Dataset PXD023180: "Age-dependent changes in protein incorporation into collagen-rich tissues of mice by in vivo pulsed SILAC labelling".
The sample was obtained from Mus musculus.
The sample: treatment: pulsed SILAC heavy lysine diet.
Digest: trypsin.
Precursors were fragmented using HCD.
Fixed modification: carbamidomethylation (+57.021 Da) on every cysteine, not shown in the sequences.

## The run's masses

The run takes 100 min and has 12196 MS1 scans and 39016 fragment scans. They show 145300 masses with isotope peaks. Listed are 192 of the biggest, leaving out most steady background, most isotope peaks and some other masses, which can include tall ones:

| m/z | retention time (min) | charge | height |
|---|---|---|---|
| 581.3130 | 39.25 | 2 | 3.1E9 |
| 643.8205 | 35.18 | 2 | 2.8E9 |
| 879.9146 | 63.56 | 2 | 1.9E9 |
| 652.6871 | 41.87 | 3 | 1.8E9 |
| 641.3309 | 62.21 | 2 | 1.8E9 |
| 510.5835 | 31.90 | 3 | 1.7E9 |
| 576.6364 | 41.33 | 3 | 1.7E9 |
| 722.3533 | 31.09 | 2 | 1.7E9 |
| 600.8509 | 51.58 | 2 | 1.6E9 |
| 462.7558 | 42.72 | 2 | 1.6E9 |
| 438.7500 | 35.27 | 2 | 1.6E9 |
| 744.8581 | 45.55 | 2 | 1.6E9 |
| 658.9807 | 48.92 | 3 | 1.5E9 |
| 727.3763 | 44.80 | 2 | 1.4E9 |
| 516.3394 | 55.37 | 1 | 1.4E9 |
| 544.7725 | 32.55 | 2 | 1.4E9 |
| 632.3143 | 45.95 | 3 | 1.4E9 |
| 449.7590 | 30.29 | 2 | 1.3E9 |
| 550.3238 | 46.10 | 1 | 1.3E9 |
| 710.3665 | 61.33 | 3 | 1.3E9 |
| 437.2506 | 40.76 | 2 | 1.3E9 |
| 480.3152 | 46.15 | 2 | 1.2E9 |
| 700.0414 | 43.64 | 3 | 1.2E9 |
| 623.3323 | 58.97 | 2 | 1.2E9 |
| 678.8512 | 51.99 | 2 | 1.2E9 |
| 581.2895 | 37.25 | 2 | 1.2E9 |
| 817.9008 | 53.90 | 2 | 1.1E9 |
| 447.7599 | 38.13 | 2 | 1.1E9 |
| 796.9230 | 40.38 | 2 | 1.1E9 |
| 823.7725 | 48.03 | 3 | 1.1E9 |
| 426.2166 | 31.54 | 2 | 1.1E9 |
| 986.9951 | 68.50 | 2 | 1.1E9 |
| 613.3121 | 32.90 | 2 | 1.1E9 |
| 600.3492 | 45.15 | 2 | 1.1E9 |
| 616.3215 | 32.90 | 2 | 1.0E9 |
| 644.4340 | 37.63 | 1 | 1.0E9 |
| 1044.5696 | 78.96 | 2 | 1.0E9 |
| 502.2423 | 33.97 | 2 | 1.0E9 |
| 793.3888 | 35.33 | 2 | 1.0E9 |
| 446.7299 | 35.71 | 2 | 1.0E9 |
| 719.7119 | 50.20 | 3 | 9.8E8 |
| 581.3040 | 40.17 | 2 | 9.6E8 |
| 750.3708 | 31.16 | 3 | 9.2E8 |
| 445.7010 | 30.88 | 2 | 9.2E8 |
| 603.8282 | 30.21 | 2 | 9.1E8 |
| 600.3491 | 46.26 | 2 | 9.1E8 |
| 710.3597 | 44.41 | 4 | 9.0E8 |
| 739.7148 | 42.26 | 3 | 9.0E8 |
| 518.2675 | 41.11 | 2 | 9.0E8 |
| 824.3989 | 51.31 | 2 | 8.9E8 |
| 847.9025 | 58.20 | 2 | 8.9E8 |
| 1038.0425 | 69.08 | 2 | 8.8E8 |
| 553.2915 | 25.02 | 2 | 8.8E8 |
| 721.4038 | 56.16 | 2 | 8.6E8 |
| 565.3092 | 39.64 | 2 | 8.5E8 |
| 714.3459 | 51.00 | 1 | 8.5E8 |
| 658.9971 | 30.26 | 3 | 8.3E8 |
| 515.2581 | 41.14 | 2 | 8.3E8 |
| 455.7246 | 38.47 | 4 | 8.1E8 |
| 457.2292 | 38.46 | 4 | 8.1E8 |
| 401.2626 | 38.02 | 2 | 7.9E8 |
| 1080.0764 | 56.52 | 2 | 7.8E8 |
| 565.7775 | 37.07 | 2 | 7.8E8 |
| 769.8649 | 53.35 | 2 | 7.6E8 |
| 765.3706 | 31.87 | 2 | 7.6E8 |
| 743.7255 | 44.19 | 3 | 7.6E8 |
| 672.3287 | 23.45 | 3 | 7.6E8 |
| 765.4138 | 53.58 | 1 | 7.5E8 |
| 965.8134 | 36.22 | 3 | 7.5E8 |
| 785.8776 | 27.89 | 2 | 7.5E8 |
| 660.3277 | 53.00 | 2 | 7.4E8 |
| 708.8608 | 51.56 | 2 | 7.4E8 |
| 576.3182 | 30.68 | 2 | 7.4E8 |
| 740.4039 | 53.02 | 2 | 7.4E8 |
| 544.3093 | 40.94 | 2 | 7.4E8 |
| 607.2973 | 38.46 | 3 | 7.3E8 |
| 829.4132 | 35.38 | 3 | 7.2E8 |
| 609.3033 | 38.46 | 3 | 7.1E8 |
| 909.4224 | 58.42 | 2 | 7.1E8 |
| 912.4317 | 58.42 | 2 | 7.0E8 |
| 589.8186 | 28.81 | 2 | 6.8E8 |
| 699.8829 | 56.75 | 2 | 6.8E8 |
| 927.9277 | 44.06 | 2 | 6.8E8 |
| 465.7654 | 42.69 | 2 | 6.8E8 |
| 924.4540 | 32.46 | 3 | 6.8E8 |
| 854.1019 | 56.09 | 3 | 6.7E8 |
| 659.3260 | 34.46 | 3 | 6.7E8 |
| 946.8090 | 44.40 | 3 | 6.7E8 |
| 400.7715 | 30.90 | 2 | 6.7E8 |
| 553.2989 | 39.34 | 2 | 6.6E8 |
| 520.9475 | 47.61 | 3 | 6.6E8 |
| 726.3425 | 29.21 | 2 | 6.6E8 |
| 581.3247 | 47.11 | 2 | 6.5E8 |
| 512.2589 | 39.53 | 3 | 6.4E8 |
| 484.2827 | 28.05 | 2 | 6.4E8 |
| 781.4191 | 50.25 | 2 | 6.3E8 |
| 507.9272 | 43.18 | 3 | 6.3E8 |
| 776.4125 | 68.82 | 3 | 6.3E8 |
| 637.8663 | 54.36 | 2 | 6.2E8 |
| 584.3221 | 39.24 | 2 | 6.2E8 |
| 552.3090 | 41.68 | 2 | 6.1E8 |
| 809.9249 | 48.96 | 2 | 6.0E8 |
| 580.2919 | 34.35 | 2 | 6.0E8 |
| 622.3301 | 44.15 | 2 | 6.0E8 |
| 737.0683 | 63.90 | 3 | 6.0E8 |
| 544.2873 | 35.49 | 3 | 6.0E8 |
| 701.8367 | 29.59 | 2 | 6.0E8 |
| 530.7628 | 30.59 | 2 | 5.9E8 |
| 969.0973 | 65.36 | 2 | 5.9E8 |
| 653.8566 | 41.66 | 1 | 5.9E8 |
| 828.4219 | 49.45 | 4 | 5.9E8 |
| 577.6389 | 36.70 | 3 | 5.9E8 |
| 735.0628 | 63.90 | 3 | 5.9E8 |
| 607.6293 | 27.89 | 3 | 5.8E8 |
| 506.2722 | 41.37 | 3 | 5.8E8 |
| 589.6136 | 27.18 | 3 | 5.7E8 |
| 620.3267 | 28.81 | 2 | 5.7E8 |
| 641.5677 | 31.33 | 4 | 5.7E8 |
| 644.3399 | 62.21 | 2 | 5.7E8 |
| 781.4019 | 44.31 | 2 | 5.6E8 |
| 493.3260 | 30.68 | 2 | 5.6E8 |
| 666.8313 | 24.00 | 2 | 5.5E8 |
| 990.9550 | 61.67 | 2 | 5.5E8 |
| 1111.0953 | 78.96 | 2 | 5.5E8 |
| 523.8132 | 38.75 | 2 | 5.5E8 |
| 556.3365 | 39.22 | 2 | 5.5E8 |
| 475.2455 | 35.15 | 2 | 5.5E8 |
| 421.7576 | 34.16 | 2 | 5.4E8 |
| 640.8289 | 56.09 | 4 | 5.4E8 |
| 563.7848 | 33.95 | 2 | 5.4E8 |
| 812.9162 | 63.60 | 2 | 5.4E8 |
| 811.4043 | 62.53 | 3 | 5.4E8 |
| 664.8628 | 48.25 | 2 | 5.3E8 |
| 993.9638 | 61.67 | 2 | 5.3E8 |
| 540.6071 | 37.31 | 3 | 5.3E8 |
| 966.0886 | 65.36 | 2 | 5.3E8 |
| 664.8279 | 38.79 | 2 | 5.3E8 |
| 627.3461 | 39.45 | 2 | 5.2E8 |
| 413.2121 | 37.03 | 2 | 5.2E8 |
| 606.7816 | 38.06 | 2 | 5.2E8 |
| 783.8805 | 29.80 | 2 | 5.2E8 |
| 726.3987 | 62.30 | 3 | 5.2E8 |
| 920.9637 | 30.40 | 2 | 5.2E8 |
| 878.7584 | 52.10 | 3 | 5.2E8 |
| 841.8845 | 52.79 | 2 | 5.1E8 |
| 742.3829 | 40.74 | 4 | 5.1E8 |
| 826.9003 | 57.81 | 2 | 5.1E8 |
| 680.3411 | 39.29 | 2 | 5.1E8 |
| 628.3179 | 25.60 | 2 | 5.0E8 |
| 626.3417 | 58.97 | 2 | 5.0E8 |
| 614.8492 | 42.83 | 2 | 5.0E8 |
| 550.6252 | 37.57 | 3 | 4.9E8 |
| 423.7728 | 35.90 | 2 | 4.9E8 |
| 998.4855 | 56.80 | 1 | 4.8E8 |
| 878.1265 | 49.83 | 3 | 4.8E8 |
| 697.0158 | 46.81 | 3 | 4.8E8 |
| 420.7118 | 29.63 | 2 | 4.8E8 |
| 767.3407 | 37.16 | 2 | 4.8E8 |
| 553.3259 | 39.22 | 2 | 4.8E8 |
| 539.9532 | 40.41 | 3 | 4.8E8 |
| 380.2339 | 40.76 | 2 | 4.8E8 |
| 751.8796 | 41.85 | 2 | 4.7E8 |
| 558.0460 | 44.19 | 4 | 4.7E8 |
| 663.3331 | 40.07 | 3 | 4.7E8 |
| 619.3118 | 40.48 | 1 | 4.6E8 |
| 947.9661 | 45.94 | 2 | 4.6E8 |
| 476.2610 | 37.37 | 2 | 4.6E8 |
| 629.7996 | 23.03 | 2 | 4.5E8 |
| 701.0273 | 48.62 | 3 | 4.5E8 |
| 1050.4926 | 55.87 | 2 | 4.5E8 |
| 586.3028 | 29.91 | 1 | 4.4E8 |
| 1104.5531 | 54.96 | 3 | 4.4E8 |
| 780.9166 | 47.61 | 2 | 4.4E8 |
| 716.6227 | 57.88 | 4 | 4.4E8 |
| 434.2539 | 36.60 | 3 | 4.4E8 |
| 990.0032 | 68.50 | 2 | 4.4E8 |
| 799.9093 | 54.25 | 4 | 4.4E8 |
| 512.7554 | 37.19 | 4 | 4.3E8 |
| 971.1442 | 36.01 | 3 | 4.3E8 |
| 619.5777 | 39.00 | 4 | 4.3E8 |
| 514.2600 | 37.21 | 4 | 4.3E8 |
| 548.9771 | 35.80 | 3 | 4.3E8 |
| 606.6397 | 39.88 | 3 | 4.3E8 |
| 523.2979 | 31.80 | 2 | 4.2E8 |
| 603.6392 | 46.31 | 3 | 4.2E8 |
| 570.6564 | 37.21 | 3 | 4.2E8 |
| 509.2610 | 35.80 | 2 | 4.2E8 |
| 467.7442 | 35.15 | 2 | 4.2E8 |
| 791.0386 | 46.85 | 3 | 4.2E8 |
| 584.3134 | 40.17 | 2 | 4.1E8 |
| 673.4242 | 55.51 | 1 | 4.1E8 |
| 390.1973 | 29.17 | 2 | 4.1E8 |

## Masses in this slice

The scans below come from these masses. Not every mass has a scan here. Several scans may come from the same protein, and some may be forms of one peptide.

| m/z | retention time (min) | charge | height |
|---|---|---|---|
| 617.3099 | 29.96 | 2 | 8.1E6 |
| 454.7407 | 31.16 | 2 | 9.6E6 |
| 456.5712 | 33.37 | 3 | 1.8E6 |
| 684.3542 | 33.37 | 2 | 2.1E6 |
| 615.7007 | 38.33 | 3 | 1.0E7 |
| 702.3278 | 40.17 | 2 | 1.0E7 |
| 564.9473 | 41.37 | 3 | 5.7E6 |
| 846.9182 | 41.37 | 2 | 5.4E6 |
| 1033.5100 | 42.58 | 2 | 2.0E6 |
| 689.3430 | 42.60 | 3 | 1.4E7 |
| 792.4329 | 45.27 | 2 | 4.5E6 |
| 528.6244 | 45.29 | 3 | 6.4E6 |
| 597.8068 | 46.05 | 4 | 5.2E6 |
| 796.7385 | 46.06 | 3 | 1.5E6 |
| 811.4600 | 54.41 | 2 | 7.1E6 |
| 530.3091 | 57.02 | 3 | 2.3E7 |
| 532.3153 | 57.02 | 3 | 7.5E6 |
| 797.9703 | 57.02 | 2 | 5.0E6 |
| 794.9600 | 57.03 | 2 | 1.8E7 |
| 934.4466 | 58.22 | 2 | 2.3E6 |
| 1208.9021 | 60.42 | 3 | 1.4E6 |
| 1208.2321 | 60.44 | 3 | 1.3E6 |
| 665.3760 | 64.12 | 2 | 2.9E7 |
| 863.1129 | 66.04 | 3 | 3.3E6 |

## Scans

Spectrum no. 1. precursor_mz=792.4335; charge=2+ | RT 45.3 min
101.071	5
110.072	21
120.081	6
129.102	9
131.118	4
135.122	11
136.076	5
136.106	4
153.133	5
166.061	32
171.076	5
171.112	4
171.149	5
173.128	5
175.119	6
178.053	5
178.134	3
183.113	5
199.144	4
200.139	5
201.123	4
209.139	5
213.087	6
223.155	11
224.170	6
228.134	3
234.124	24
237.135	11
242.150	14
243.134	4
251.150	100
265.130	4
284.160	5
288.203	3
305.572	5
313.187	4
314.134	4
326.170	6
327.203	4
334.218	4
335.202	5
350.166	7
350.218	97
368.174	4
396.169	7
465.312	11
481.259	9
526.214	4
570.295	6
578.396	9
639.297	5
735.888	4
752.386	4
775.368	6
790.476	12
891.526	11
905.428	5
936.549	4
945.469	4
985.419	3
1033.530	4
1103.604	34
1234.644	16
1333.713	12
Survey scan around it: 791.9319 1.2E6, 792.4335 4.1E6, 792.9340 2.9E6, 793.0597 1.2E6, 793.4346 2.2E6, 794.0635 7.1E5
Best candidate: IHVMPDTPDILQAK[Label:13C(6)] [99%]
Protein: Nebulin (Neb, A0A571BF58)
Assigned peaks:
101.07	Imm-Q
110.07	Imm-H
135.12	y1-H2O
136.11	y1-NH3
153.13	y1
209.14	HV-CO internal
213.09	PD internal
223.16	a2
224.17	y2
237.14	HV internal
242.15	LQ internal
251.15	b2
313.19	LQA internal
314.13	PDT internal
326.17	PDI internal
334.22	y3-H2O
335.20	y3-NH3
350.22	b3
368.17	HVM internal
465.31	y4
481.26	b4
526.21	PDTPD internal
578.40	y5
639.30	PDTPDI internal
735.89	y13^2+
790.48	y7
891.53	y8
1103.60	y10
1234.64	y11
1333.71	y12

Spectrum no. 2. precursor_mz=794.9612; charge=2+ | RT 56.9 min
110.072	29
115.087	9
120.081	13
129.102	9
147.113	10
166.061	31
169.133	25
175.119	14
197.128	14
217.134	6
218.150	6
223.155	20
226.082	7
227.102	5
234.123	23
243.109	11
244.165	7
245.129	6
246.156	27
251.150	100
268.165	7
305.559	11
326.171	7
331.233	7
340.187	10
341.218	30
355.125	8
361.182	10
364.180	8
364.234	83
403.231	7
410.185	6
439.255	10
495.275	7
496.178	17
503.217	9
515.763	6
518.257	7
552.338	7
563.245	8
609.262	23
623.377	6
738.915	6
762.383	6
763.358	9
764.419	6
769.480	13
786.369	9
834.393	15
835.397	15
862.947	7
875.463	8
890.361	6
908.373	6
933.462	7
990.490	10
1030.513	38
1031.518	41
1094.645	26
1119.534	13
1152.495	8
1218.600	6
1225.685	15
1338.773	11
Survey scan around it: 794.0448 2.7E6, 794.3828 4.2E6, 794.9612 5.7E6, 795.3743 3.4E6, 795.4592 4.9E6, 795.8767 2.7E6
Best candidate: IHIMPDIPEIVLAK [99%]
Protein: Nebulin (Neb, A0A571BF58)
Assigned peaks:
110.07	Imm-H
129.10	y1-H2O
147.11	y1
218.15	y2
223.16	a2
251.15	b2
326.17	PDI internal
331.23	y3
340.19	IPE internal
364.23	b3
439.26	PEIV internal
495.28	b4
552.34	PEIVL internal
623.38	PEIVLA internal
769.48	y7
1094.65	y10
1225.69	y11
1338.77	y12

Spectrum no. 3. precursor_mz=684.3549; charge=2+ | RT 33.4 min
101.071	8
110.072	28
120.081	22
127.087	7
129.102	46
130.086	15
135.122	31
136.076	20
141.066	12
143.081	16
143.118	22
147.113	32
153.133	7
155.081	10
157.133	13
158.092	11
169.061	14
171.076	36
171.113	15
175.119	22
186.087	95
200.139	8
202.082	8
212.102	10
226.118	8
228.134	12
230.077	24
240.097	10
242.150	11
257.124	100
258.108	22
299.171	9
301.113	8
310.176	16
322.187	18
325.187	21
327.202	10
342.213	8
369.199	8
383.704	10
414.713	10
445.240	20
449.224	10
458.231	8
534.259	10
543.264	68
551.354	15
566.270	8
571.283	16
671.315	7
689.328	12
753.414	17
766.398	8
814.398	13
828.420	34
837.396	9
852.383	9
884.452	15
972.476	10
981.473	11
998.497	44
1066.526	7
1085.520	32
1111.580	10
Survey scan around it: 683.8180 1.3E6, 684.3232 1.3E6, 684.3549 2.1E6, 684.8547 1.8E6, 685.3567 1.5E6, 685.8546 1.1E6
Best candidate: ANAINMSDKLYK [99%]
Protein: Nebulin (Neb, A0A571BF58)
Assigned peaks:
129.10	y1-H2O
130.09	y1-NH3
136.08	Imm-Y
147.11	y1
158.09	a2
169.06	b2-NH3
186.09	b2
240.10	b3-NH3
257.12	b3
299.17	NAI internal
310.18	y2
551.35	y4
753.41	y6
884.45	y7
981.47	y8-NH3
998.50	y8
1111.58	y9

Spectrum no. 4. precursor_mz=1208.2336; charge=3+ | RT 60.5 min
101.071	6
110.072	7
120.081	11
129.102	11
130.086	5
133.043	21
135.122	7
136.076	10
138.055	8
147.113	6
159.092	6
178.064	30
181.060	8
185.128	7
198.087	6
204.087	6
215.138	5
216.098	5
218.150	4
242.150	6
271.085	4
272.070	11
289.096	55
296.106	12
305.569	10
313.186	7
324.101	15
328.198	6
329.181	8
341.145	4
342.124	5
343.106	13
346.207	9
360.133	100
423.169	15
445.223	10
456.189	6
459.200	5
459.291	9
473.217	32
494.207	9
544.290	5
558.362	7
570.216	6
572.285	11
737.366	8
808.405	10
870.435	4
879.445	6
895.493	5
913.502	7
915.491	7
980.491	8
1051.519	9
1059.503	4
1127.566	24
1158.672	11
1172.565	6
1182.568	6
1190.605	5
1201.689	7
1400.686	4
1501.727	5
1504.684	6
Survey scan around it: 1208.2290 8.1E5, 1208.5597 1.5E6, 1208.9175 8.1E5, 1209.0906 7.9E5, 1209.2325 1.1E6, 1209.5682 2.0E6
Best candidate: CQALVSDADYRNYLHQWTCLPDQNDVIQAK as its M+1 isotope [85%]
Protein: Nebulin (Neb, A0A571BF58)
Assigned peaks:
101.07	Imm-Q
110.07	Imm-H
129.10	y1-H2O
130.09	y1-NH3
133.04	a1
136.08	Imm-Y
147.11	y1
159.09	Imm-W
185.13	AL internal
218.15	y2
242.15	IQ internal
271.09	b2-H2O
272.07	b2-NH3
289.10	b2
313.19	QAL internal
328.20	y3-H2O
329.18	y3-NH3
341.15	PDQ internal
342.12	b3-H2O
343.11	b3-NH3
346.21	y3
360.13	b3
445.22	a4
456.19	b4-NH3
459.29	y4
473.22	b4
544.29	a5
558.36	y5
570.22	PDQND internal
572.29	b5
915.49	y8
1127.57	y10
1400.69	y12
1501.73	y13

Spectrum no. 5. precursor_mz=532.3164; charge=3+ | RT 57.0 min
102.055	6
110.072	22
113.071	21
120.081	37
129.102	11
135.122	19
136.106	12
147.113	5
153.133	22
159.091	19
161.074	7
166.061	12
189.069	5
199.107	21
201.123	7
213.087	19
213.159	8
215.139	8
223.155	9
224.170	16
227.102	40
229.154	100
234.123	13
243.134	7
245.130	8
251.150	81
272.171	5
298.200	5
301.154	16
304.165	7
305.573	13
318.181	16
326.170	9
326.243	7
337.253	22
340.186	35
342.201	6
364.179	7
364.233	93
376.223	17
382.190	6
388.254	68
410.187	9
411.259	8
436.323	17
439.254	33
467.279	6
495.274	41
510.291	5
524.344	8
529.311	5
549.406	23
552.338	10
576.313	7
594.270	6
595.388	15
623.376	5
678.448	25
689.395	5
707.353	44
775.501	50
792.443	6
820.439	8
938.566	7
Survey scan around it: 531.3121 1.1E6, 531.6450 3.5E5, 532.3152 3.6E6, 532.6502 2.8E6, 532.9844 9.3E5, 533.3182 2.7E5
Relative to scan 2, the neutral mass is about 6.02 Da heavier. The peaks in common include scan 2's b2, b3 and b4. Moved by the same mass: scan 2's y1 to 153.13, y2 to 224.17, y3 to 337.25, y7 to 775.50.
Best candidate: IHIMPDIPEIVLAK[Label:13C(6)] [99%]
Protein: Nebulin (Neb, A0A571BF58)
Assigned peaks:
102.06	Imm-E
110.07	Imm-H
135.12	y1-H2O
136.11	y1-NH3
153.13	y1
199.11	PE-CO internal
213.09	PD internal
213.16	IV internal
215.14	EI-CO internal
223.16	a2
224.17	y2
227.10	PE internal
243.13	EI internal
245.13	IM internal
251.15	b2
326.17	PDI internal
326.24	IVL internal
337.25	y3
340.19	IPE internal
342.20	EIV internal
364.23	b3
382.19	HIM internal
388.25	y7^2+
436.32	y4
439.25	PEIV internal
467.28	a4
495.27	b4
549.41	y5
552.34	PEIVL internal
623.38	PEIVLA internal
678.45	y6
707.35	b6
775.50	y7
792.44	a7
820.44	b7

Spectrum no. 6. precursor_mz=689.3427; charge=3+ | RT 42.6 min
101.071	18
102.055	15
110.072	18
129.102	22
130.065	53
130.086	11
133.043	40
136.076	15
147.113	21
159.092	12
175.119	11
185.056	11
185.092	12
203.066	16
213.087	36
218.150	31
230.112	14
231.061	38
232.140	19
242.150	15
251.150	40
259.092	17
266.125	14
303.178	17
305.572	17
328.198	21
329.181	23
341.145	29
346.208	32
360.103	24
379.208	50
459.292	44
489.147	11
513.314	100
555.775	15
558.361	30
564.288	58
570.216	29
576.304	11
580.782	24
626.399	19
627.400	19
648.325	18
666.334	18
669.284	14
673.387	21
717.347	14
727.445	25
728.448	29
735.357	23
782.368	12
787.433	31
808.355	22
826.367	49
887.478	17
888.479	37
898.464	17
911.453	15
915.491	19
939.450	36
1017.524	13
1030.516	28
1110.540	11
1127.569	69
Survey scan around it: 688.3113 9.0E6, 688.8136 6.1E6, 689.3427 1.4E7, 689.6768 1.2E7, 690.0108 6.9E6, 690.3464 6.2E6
Best candidate: LHQWTCLPDQNDVIQAK [99%]
Protein: Nebulin (Neb, A0A571BF58)
Assigned peaks:
101.07	Imm-Q
110.07	Imm-H
129.10	y1-H2O
130.09	y1-NH3
133.04	Imm-C(cam)
147.11	y1
159.09	Imm-W
185.09	PD-CO internal
213.09	PD internal
218.15	y2
242.15	IQ internal
251.15	b2
266.13	HQ internal
328.20	y3-H2O
329.18	y3-NH3
341.15	PDQ internal
346.21	y3
379.21	b3
459.29	y4
555.78	y10-NH3^2+
558.36	y5
564.29	y10^2+
570.22	PDQND internal
648.33	b5-H2O
666.33	b5
669.28	PDQNDV internal
673.39	y6
787.43	y7
808.36	b6-H2O
826.37	b6
898.46	y8-NH3
911.45	a7
915.49	y8
939.45	b7
1030.52	y9
1110.54	y10-NH3
1127.57	y10

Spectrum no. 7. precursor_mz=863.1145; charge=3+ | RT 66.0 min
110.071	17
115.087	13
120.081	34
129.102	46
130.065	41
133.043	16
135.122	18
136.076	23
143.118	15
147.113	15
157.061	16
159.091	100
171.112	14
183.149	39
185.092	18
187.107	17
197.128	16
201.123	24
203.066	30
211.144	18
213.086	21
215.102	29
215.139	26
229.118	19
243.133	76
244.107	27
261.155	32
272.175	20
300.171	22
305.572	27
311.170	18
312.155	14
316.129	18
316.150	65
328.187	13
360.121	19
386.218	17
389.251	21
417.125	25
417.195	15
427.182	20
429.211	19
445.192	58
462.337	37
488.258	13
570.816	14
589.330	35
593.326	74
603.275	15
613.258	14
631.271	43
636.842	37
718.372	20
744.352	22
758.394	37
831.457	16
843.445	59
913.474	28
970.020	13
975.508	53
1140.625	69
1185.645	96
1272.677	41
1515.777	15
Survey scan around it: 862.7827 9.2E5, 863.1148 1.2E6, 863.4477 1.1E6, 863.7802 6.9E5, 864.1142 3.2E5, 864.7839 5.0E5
Best candidate: SDLEWLRGIGWSPLGSLEAEKNK as its M+2 isotope [90%]
Protein: Nebulin (Neb, A0A571BF58)
Assigned peaks:
129.10	y1-H2O
143.12	GI-CO internal
147.11	y1
159.09	Imm-W
171.11	GI internal
183.15	PL-CO internal
185.09	SP internal
201.12	SL internal
203.07	b2
211.14	PL internal
215.14	LE-CO internal
229.12	DL internal
243.13	LE internal
244.11	GW internal
261.16	y2
272.18	WL-CO internal
300.17	WL internal
316.13	EW internal
316.15	b3
389.25	y3
417.20	a4
427.18	b4-H2O
429.21	LEW internal
445.19	b4
488.26	y9^2+
589.33	y5
593.33	y11^2+
603.28	a5
613.26	b5-H2O
631.27	b5
636.84	y12^2+
718.37	y6
744.35	b6
758.39	y14^2+
831.46	y7
843.45	y16^2+
975.51	y9
1185.65	y11
1272.68	y12
1515.78	y14

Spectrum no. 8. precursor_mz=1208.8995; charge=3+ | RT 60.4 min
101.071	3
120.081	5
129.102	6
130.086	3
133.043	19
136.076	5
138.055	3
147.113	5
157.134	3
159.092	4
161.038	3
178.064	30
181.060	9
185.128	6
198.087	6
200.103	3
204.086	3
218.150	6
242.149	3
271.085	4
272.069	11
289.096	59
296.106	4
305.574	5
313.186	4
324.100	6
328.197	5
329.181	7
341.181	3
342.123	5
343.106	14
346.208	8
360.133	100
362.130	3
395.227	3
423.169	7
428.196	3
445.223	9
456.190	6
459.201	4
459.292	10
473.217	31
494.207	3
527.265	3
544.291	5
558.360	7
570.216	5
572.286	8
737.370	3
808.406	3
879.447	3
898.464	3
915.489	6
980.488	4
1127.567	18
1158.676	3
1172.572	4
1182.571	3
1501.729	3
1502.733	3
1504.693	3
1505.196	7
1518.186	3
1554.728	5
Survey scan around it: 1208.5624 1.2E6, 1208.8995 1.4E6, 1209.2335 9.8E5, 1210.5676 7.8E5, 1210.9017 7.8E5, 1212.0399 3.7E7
Best candidate: CQALVSDADYRNYLHQWTCLPDQNDVIQAK as its M+3 isotope [45%]; else CQALVSDADYRN[Deamidated]YLHQWTCLPDQNDVIQAK as its M+2 isotope [35%]; else CQALVSDADYRNYLHQ[Deamidated]WTCLPDQNDVIQAK as its M+2 isotope [10%]
A deamidated peptide is hard to tell from a heavier isotope of the unmodified one.
Protein: Nebulin (Neb, A0A571BF58)
Assigned peaks under the best match:
101.07	Imm-Q
129.10	y1-H2O
130.09	y1-NH3
133.04	a1
136.08	Imm-Y
147.11	y1
157.13	AL-CO internal
159.09	Imm-W
185.13	AL internal
200.10	QA internal
218.15	y2
242.15	IQ internal
271.09	b2-H2O
272.07	b2-NH3
289.10	b2
313.19	QAL internal
328.20	y3-H2O
329.18	y3-NH3
342.12	b3-H2O
343.11	b3-NH3
346.21	y3
360.13	b3
445.22	a4
456.19	b4-NH3
459.29	y4
473.22	b4
544.29	a5
558.36	y5
570.22	PDQND internal
572.29	b5
898.46	y8-NH3
915.49	y8
1127.57	y10
1501.73	y13
1502.73	y13 13C

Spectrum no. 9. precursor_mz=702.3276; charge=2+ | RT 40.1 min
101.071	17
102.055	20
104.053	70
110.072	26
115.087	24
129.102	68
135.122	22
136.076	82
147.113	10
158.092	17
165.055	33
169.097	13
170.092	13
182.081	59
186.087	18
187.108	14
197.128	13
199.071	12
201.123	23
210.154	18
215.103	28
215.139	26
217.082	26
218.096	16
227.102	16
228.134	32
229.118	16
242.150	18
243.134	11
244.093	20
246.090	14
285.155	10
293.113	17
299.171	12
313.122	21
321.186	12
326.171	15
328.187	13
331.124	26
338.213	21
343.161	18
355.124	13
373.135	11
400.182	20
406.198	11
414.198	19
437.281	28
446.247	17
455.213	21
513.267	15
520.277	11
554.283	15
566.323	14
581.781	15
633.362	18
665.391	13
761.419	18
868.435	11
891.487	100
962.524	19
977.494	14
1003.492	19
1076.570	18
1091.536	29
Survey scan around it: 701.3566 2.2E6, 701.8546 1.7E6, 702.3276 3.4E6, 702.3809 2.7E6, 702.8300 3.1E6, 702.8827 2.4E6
Best candidate: KVYELQSENMY [90%]
Protein: Nebulin (Neb, A0A571BF58)
Assigned peaks:
101.07	Imm-Q
102.06	Imm-E
104.05	Imm-M
136.08	Imm-Y
182.08	y1
313.12	y2
331.12	SEN internal
406.20	YEL internal
520.28	b4
633.36	b5
761.42	b6
977.49	b8
1091.54	b9

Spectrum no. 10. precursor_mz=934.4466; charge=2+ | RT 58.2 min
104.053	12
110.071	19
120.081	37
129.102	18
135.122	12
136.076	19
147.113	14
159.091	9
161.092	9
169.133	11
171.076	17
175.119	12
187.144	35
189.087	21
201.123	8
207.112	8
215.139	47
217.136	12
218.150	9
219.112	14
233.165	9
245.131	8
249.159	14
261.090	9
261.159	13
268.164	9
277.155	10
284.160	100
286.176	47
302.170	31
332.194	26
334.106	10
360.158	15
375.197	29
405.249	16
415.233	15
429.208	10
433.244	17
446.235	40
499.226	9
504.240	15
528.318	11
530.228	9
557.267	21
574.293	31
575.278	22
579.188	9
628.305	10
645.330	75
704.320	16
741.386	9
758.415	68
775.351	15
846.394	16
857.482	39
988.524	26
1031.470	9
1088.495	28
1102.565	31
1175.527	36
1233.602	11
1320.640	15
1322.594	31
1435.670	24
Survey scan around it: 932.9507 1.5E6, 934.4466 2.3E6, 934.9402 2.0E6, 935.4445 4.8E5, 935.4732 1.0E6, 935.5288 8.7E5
Best candidate: STLMDSMNMVLAQNNAK [90%]
Protein: Nebulin (Neb, A0A571BF58)
Assigned peaks:
104.05	Imm-M
129.10	y1-H2O
147.11	y1
161.09	a2
171.08	b2-H2O
187.14	TL-CO internal
189.09	b2
201.12	y2-NH3
215.14	TL internal
217.14	LM-CO internal
218.15	y2
245.13	LM internal
284.16	b3-H2O
302.17	b3
332.19	y3
334.11	MDS internal
360.16	LMD internal
429.21	y4-NH3
446.24	y4
530.23	b5-H2O
557.27	y5-NH3
574.29	y5
628.31	y6-NH3
645.33	y6
741.39	y7-NH3
758.42	y7
775.35	y14-NH3^2+
857.48	y8
988.52	y9
1102.57	y10
1233.60	y11
1320.64	y12
1435.67	y13

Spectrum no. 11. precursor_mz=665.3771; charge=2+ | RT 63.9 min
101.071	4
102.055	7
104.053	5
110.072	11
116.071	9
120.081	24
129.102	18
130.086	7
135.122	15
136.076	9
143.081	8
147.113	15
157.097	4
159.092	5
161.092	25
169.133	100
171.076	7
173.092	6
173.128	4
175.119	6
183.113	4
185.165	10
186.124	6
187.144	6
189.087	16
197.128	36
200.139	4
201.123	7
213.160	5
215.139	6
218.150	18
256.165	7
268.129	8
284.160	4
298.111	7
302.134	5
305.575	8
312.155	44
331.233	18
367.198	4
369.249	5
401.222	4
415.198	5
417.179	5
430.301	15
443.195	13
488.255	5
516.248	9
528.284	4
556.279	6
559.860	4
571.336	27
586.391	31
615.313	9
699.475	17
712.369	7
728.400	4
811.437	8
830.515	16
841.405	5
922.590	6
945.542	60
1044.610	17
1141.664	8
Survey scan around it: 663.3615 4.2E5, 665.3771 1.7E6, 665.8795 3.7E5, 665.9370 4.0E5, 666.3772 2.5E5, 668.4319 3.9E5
Best candidate: TSPVDMLGVVLAK [99%]
Protein: Nebulin (Neb, A0A571BF58)
Assigned peaks:
104.05	Imm-M
129.10	y1-H2O
130.09	y1-NH3
147.11	y1
157.10	GV internal
161.09	a2
169.13	PV-CO internal
171.08	b2-H2O
185.17	VL-CO internal
189.09	b2
197.13	PV internal
200.14	y2-H2O
201.12	y2-NH3
213.16	VL internal
218.15	y2
256.17	GVV internal
268.13	b3-H2O
284.16	SPV internal
312.16	PVD internal
331.23	y3
367.20	b4-H2O
369.25	LGVV internal
401.22	MLGV internal
417.18	DMLG internal
430.30	y4
443.20	PVDM internal
556.28	PVDML internal
571.34	y11^2+
586.39	y6
699.48	y7
830.52	y8
945.54	y9
1044.61	y10
1141.66	y11

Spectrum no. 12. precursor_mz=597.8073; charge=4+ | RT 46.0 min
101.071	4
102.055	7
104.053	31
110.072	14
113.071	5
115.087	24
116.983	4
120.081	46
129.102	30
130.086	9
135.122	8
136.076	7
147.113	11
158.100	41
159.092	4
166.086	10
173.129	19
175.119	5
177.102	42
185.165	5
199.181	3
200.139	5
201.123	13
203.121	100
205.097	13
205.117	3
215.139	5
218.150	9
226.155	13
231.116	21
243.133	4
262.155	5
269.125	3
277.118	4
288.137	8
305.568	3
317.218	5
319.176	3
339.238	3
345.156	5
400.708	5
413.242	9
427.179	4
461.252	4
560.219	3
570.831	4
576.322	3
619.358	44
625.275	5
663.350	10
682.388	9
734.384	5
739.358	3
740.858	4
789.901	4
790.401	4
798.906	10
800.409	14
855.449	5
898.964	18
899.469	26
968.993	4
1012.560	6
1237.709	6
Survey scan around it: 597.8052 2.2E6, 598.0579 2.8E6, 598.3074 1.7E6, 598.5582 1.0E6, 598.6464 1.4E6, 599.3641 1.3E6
Best candidate: MVGFRSLEDDPKLVHSMQVAK as its M+1 isotope [90%]
Protein: Nebulin (Neb, A0A571BF58)
Assigned peaks:
101.07	Imm-Q
102.06	Imm-E
104.05	Imm-M
110.07	Imm-H
120.08	Imm-F
129.10	y1-H2O
130.09	y1-NH3
147.11	y1
177.10	GF-CO internal
200.14	y2-H2O
201.12	y2-NH3
203.12	a2
205.10	GF internal
215.14	LE-CO internal
218.15	y2
226.16	PK internal
231.12	b2
243.13	LE internal
288.14	b3
317.22	y3
339.24	PKL internal
400.71	y7^2+
413.24	y11^3+
570.83	y10^2+
576.32	y5
619.36	y11^2+
663.35	y6
734.38	y13^2+
789.90	y14-H2O^2+
790.40	y14-H2O^2+ 13C
798.91	y14^2+
800.41	y7
855.45	y15^2+
898.96	y16^2+
899.47	y8
1012.56	y9
1237.71	y11

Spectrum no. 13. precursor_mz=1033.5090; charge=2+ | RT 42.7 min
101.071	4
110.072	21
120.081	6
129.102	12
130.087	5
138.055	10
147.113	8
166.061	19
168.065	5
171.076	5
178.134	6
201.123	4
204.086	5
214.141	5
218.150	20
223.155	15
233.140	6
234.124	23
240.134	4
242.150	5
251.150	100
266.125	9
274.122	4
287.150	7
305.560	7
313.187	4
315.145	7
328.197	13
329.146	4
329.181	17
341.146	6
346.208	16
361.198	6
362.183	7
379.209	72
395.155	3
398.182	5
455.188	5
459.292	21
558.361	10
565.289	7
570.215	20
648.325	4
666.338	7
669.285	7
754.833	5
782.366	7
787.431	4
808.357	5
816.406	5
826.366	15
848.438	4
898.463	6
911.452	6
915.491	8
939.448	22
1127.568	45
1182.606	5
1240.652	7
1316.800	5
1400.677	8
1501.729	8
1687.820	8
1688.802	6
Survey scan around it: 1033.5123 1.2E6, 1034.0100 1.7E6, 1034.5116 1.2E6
The same neutral mass as scan 6, at another charge and at about the same time. The peaks in common include scan 6's y1, y2, y3, y4, y5, y7, y8 and y10.
Best candidate: LHQWTCLPDQNDVIQAK [99%]
Protein: Nebulin (Neb, A0A571BF58)
Assigned peaks:
101.07	Imm-Q
110.07	Imm-H
129.10	y1-H2O
130.09	y1-NH3
147.11	y1
201.12	y2-NH3
218.15	y2
223.16	a2
233.14	b2-H2O
242.15	IQ internal
251.15	b2
266.13	HQ internal
274.12	CL internal
287.15	QW-CO internal
313.19	IQA internal
315.15	QW internal
328.20	y3-H2O
329.15	NDV internal
329.18	y3-NH3
341.15	PDQ internal
346.21	y3
361.20	b3-H2O
362.18	b3-NH3
379.21	b3
455.19	PDQN internal
459.29	y4
558.36	y5
565.29	b4
570.22	PDQND internal
648.33	b5-H2O
666.34	b5
669.29	PDQNDV internal
754.83	b12^2+
787.43	y7
808.36	b6-H2O
826.37	b6
898.46	y8-NH3
911.45	a7
915.49	y8
939.45	b7
1127.57	y10
1240.65	y11
1400.68	y12
1501.73	y13
1687.82	y14

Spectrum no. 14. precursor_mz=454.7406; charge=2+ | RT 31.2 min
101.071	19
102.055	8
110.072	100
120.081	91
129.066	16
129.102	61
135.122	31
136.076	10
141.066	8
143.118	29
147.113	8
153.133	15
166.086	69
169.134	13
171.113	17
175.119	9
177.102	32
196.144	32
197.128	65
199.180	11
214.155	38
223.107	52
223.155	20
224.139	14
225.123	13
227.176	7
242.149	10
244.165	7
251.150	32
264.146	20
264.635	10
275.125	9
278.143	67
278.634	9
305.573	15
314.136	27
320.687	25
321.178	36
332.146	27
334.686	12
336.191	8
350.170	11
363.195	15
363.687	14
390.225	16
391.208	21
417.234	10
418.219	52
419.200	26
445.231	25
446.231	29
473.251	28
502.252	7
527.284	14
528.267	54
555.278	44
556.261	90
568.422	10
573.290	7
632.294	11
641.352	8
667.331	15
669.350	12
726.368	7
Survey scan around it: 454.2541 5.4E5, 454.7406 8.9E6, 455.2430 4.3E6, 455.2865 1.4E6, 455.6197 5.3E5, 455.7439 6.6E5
Best candidate: QLGHHIGF [98%]
Protein: Nebulin (Neb, A0A571BF58)
Assigned peaks:
101.07	a1
110.07	Imm-H
120.08	Imm-F
143.12	LG-CO internal
166.09	y1
171.11	LG internal
214.16	a2
223.11	y2
223.16	HI-CO internal
224.14	b2-H2O
225.12	b2-NH3
242.15	b2
251.15	HI internal
275.13	HH internal
278.14	b5-H2O^2+
278.63	b5-NH3^2+
332.15	GHH internal
334.69	b6-H2O^2+
336.19	y3
363.20	b7-H2O^2+
363.69	b7-NH3^2+
418.22	b4-H2O
419.20	b4-NH3
445.23	LGHH internal
446.23	parent-NH3^2+
473.25	y4
555.28	b5-H2O
556.26	b5-NH3
573.29	b5
667.33	y6
669.35	b6-NH3
726.37	b7-NH3

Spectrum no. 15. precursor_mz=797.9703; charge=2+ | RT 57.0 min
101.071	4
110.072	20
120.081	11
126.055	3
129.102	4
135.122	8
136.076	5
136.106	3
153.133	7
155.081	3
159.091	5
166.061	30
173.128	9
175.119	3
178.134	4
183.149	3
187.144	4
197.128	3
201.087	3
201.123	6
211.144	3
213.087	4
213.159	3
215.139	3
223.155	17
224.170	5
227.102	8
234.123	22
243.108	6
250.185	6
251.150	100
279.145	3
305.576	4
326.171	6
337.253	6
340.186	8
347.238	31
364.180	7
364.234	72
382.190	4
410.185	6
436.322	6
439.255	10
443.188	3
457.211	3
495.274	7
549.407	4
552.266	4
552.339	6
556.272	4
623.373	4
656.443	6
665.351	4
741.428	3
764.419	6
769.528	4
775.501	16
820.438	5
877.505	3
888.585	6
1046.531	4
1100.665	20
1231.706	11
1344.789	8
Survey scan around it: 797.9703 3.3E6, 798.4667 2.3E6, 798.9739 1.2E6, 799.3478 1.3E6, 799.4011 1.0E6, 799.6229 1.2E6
Same neutral mass as scan 5, at another charge and at about the same time. The peaks in common include that scan's b4, b7, y1, y2, y3, y4, y5 and y7.
Best candidate: IHIMPDIPEIVLAK[Label:13C(6)] [99%]
Protein: Nebulin (Neb, A0A571BF58)
Assigned peaks:
110.07	Imm-H
135.12	y1-H2O
136.11	y1-NH3
153.13	y1
183.15	IP-CO internal
211.14	IP internal
213.09	PD internal
213.16	IV internal
223.16	a2
224.17	y2
227.10	PE internal
251.15	b2
326.17	PDI internal
337.25	y3
340.19	IPE internal
364.23	b3
382.19	HIM internal
436.32	y4
439.26	PEIV internal
457.21	IMPD internal
495.27	b4
549.41	y5
552.27	PDIPE internal
552.34	PEIVL internal
623.37	PEIVLA internal
665.35	PDIPEI internal
741.43	y13^2+
775.50	y7
820.44	b7
888.59	y8
1046.53	b9
1100.67	y10
1231.71	y11
1344.79	y12

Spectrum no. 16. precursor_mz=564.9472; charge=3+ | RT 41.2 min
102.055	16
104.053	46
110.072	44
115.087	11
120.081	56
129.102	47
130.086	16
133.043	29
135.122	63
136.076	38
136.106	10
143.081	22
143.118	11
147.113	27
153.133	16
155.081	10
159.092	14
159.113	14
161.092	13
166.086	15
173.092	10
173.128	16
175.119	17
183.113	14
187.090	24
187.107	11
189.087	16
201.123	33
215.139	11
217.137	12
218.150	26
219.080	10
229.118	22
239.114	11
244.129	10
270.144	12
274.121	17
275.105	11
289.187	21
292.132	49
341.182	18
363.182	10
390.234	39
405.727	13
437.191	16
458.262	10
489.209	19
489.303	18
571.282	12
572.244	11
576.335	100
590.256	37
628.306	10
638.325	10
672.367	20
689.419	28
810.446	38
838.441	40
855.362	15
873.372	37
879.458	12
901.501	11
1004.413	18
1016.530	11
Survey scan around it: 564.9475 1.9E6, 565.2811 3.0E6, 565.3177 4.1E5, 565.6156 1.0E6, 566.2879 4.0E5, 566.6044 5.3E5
Best candidate: TSYHTPADMLSVTAAK [99%]
Protein: Nebulin (Neb, A0A571BF58)
Assigned peaks:
104.05	Imm-M
110.07	Imm-H
115.09	AA-CO internal
129.10	y1-H2O
130.09	y1-NH3
136.08	Imm-Y
143.08	AA internal
147.11	y1
155.08	TA-H2O internal
161.09	a2
173.09	TA internal
187.11	y4-NH3^2+
189.09	b2
201.12	y2-NH3
218.15	y2
239.11	HT internal
244.13	TAA internal
270.14	TPA internal
289.19	y3
390.23	y4
437.19	b8^2+
489.21	b4
489.30	y5
572.24	b5-H2O
576.34	y6
590.26	b5
689.42	y7
855.36	b8-H2O
873.37	b8
1004.41	b9

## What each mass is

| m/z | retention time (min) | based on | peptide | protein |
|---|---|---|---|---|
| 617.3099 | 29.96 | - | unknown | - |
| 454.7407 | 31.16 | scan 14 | QLGHHIGF | Neb |
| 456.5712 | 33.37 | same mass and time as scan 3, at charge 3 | ANAINMSDKLYK | Neb |
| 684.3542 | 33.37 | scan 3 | ANAINMSDKLYK | Neb |
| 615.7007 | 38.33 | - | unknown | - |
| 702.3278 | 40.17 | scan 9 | KVYELQSENMY | Neb |
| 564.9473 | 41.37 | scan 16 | TSYHTPADMLSVTAAK | Neb |
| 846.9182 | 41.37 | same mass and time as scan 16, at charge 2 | TSYHTPADMLSVTAAK | Neb |
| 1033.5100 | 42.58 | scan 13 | LHQWTCLPDQNDVIQAK | Neb |
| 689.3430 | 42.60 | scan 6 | LHQWTCLPDQNDVIQAK | Neb |
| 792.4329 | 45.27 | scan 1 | IHVMPDTPDILQAK[Label:13C(6)] | Neb |
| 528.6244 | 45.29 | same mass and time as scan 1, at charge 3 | IHVMPDTPDILQAK[Label:13C(6)] | Neb |
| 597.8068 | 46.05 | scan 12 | MVGFRSLEDDPKLVHSMQVAK as its M+1 isotope | Neb |
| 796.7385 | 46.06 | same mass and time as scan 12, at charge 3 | MVGFRSLEDDPKLVHSMQVAK as its M+1 isotope | Neb |
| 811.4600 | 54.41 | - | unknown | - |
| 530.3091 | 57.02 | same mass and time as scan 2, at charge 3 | IHIMPDIPEIVLAK | Neb |
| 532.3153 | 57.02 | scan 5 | IHIMPDIPEIVLAK[Label:13C(6)] | Neb |
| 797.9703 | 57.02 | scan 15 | IHIMPDIPEIVLAK[Label:13C(6)] | Neb |
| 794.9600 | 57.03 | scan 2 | IHIMPDIPEIVLAK | Neb |
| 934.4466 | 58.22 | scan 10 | STLMDSMNMVLAQNNAK | Neb |
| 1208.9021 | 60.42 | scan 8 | CQALVSDADYRNYLHQWTCLPDQNDVIQAK as its M+3 isotope (uncertain) | Neb |
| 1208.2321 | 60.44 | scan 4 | CQALVSDADYRNYLHQWTCLPDQNDVIQAK as its M+1 isotope | Neb |
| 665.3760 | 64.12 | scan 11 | TSPVDMLGVVLAK | Neb |
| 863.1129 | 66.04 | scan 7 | SDLEWLRGIGWSPLGSLEAEKNK as its M+2 isotope | Neb |

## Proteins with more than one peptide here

- Scans 1, 2, 3, 4, 5, 6, 7, 8, 9, 10, 11, 12, 13, 14, 15 and 16: 12 peptides of Nebulin (Neb, A0A571BF58). These scans cover residues 1965-1981, 1999-2024, 2070-2090, 2106-2121, 2243-2256, 2310-2317, 2353-2365, 2367-2407 and 2409-2431 of its 7523 residues.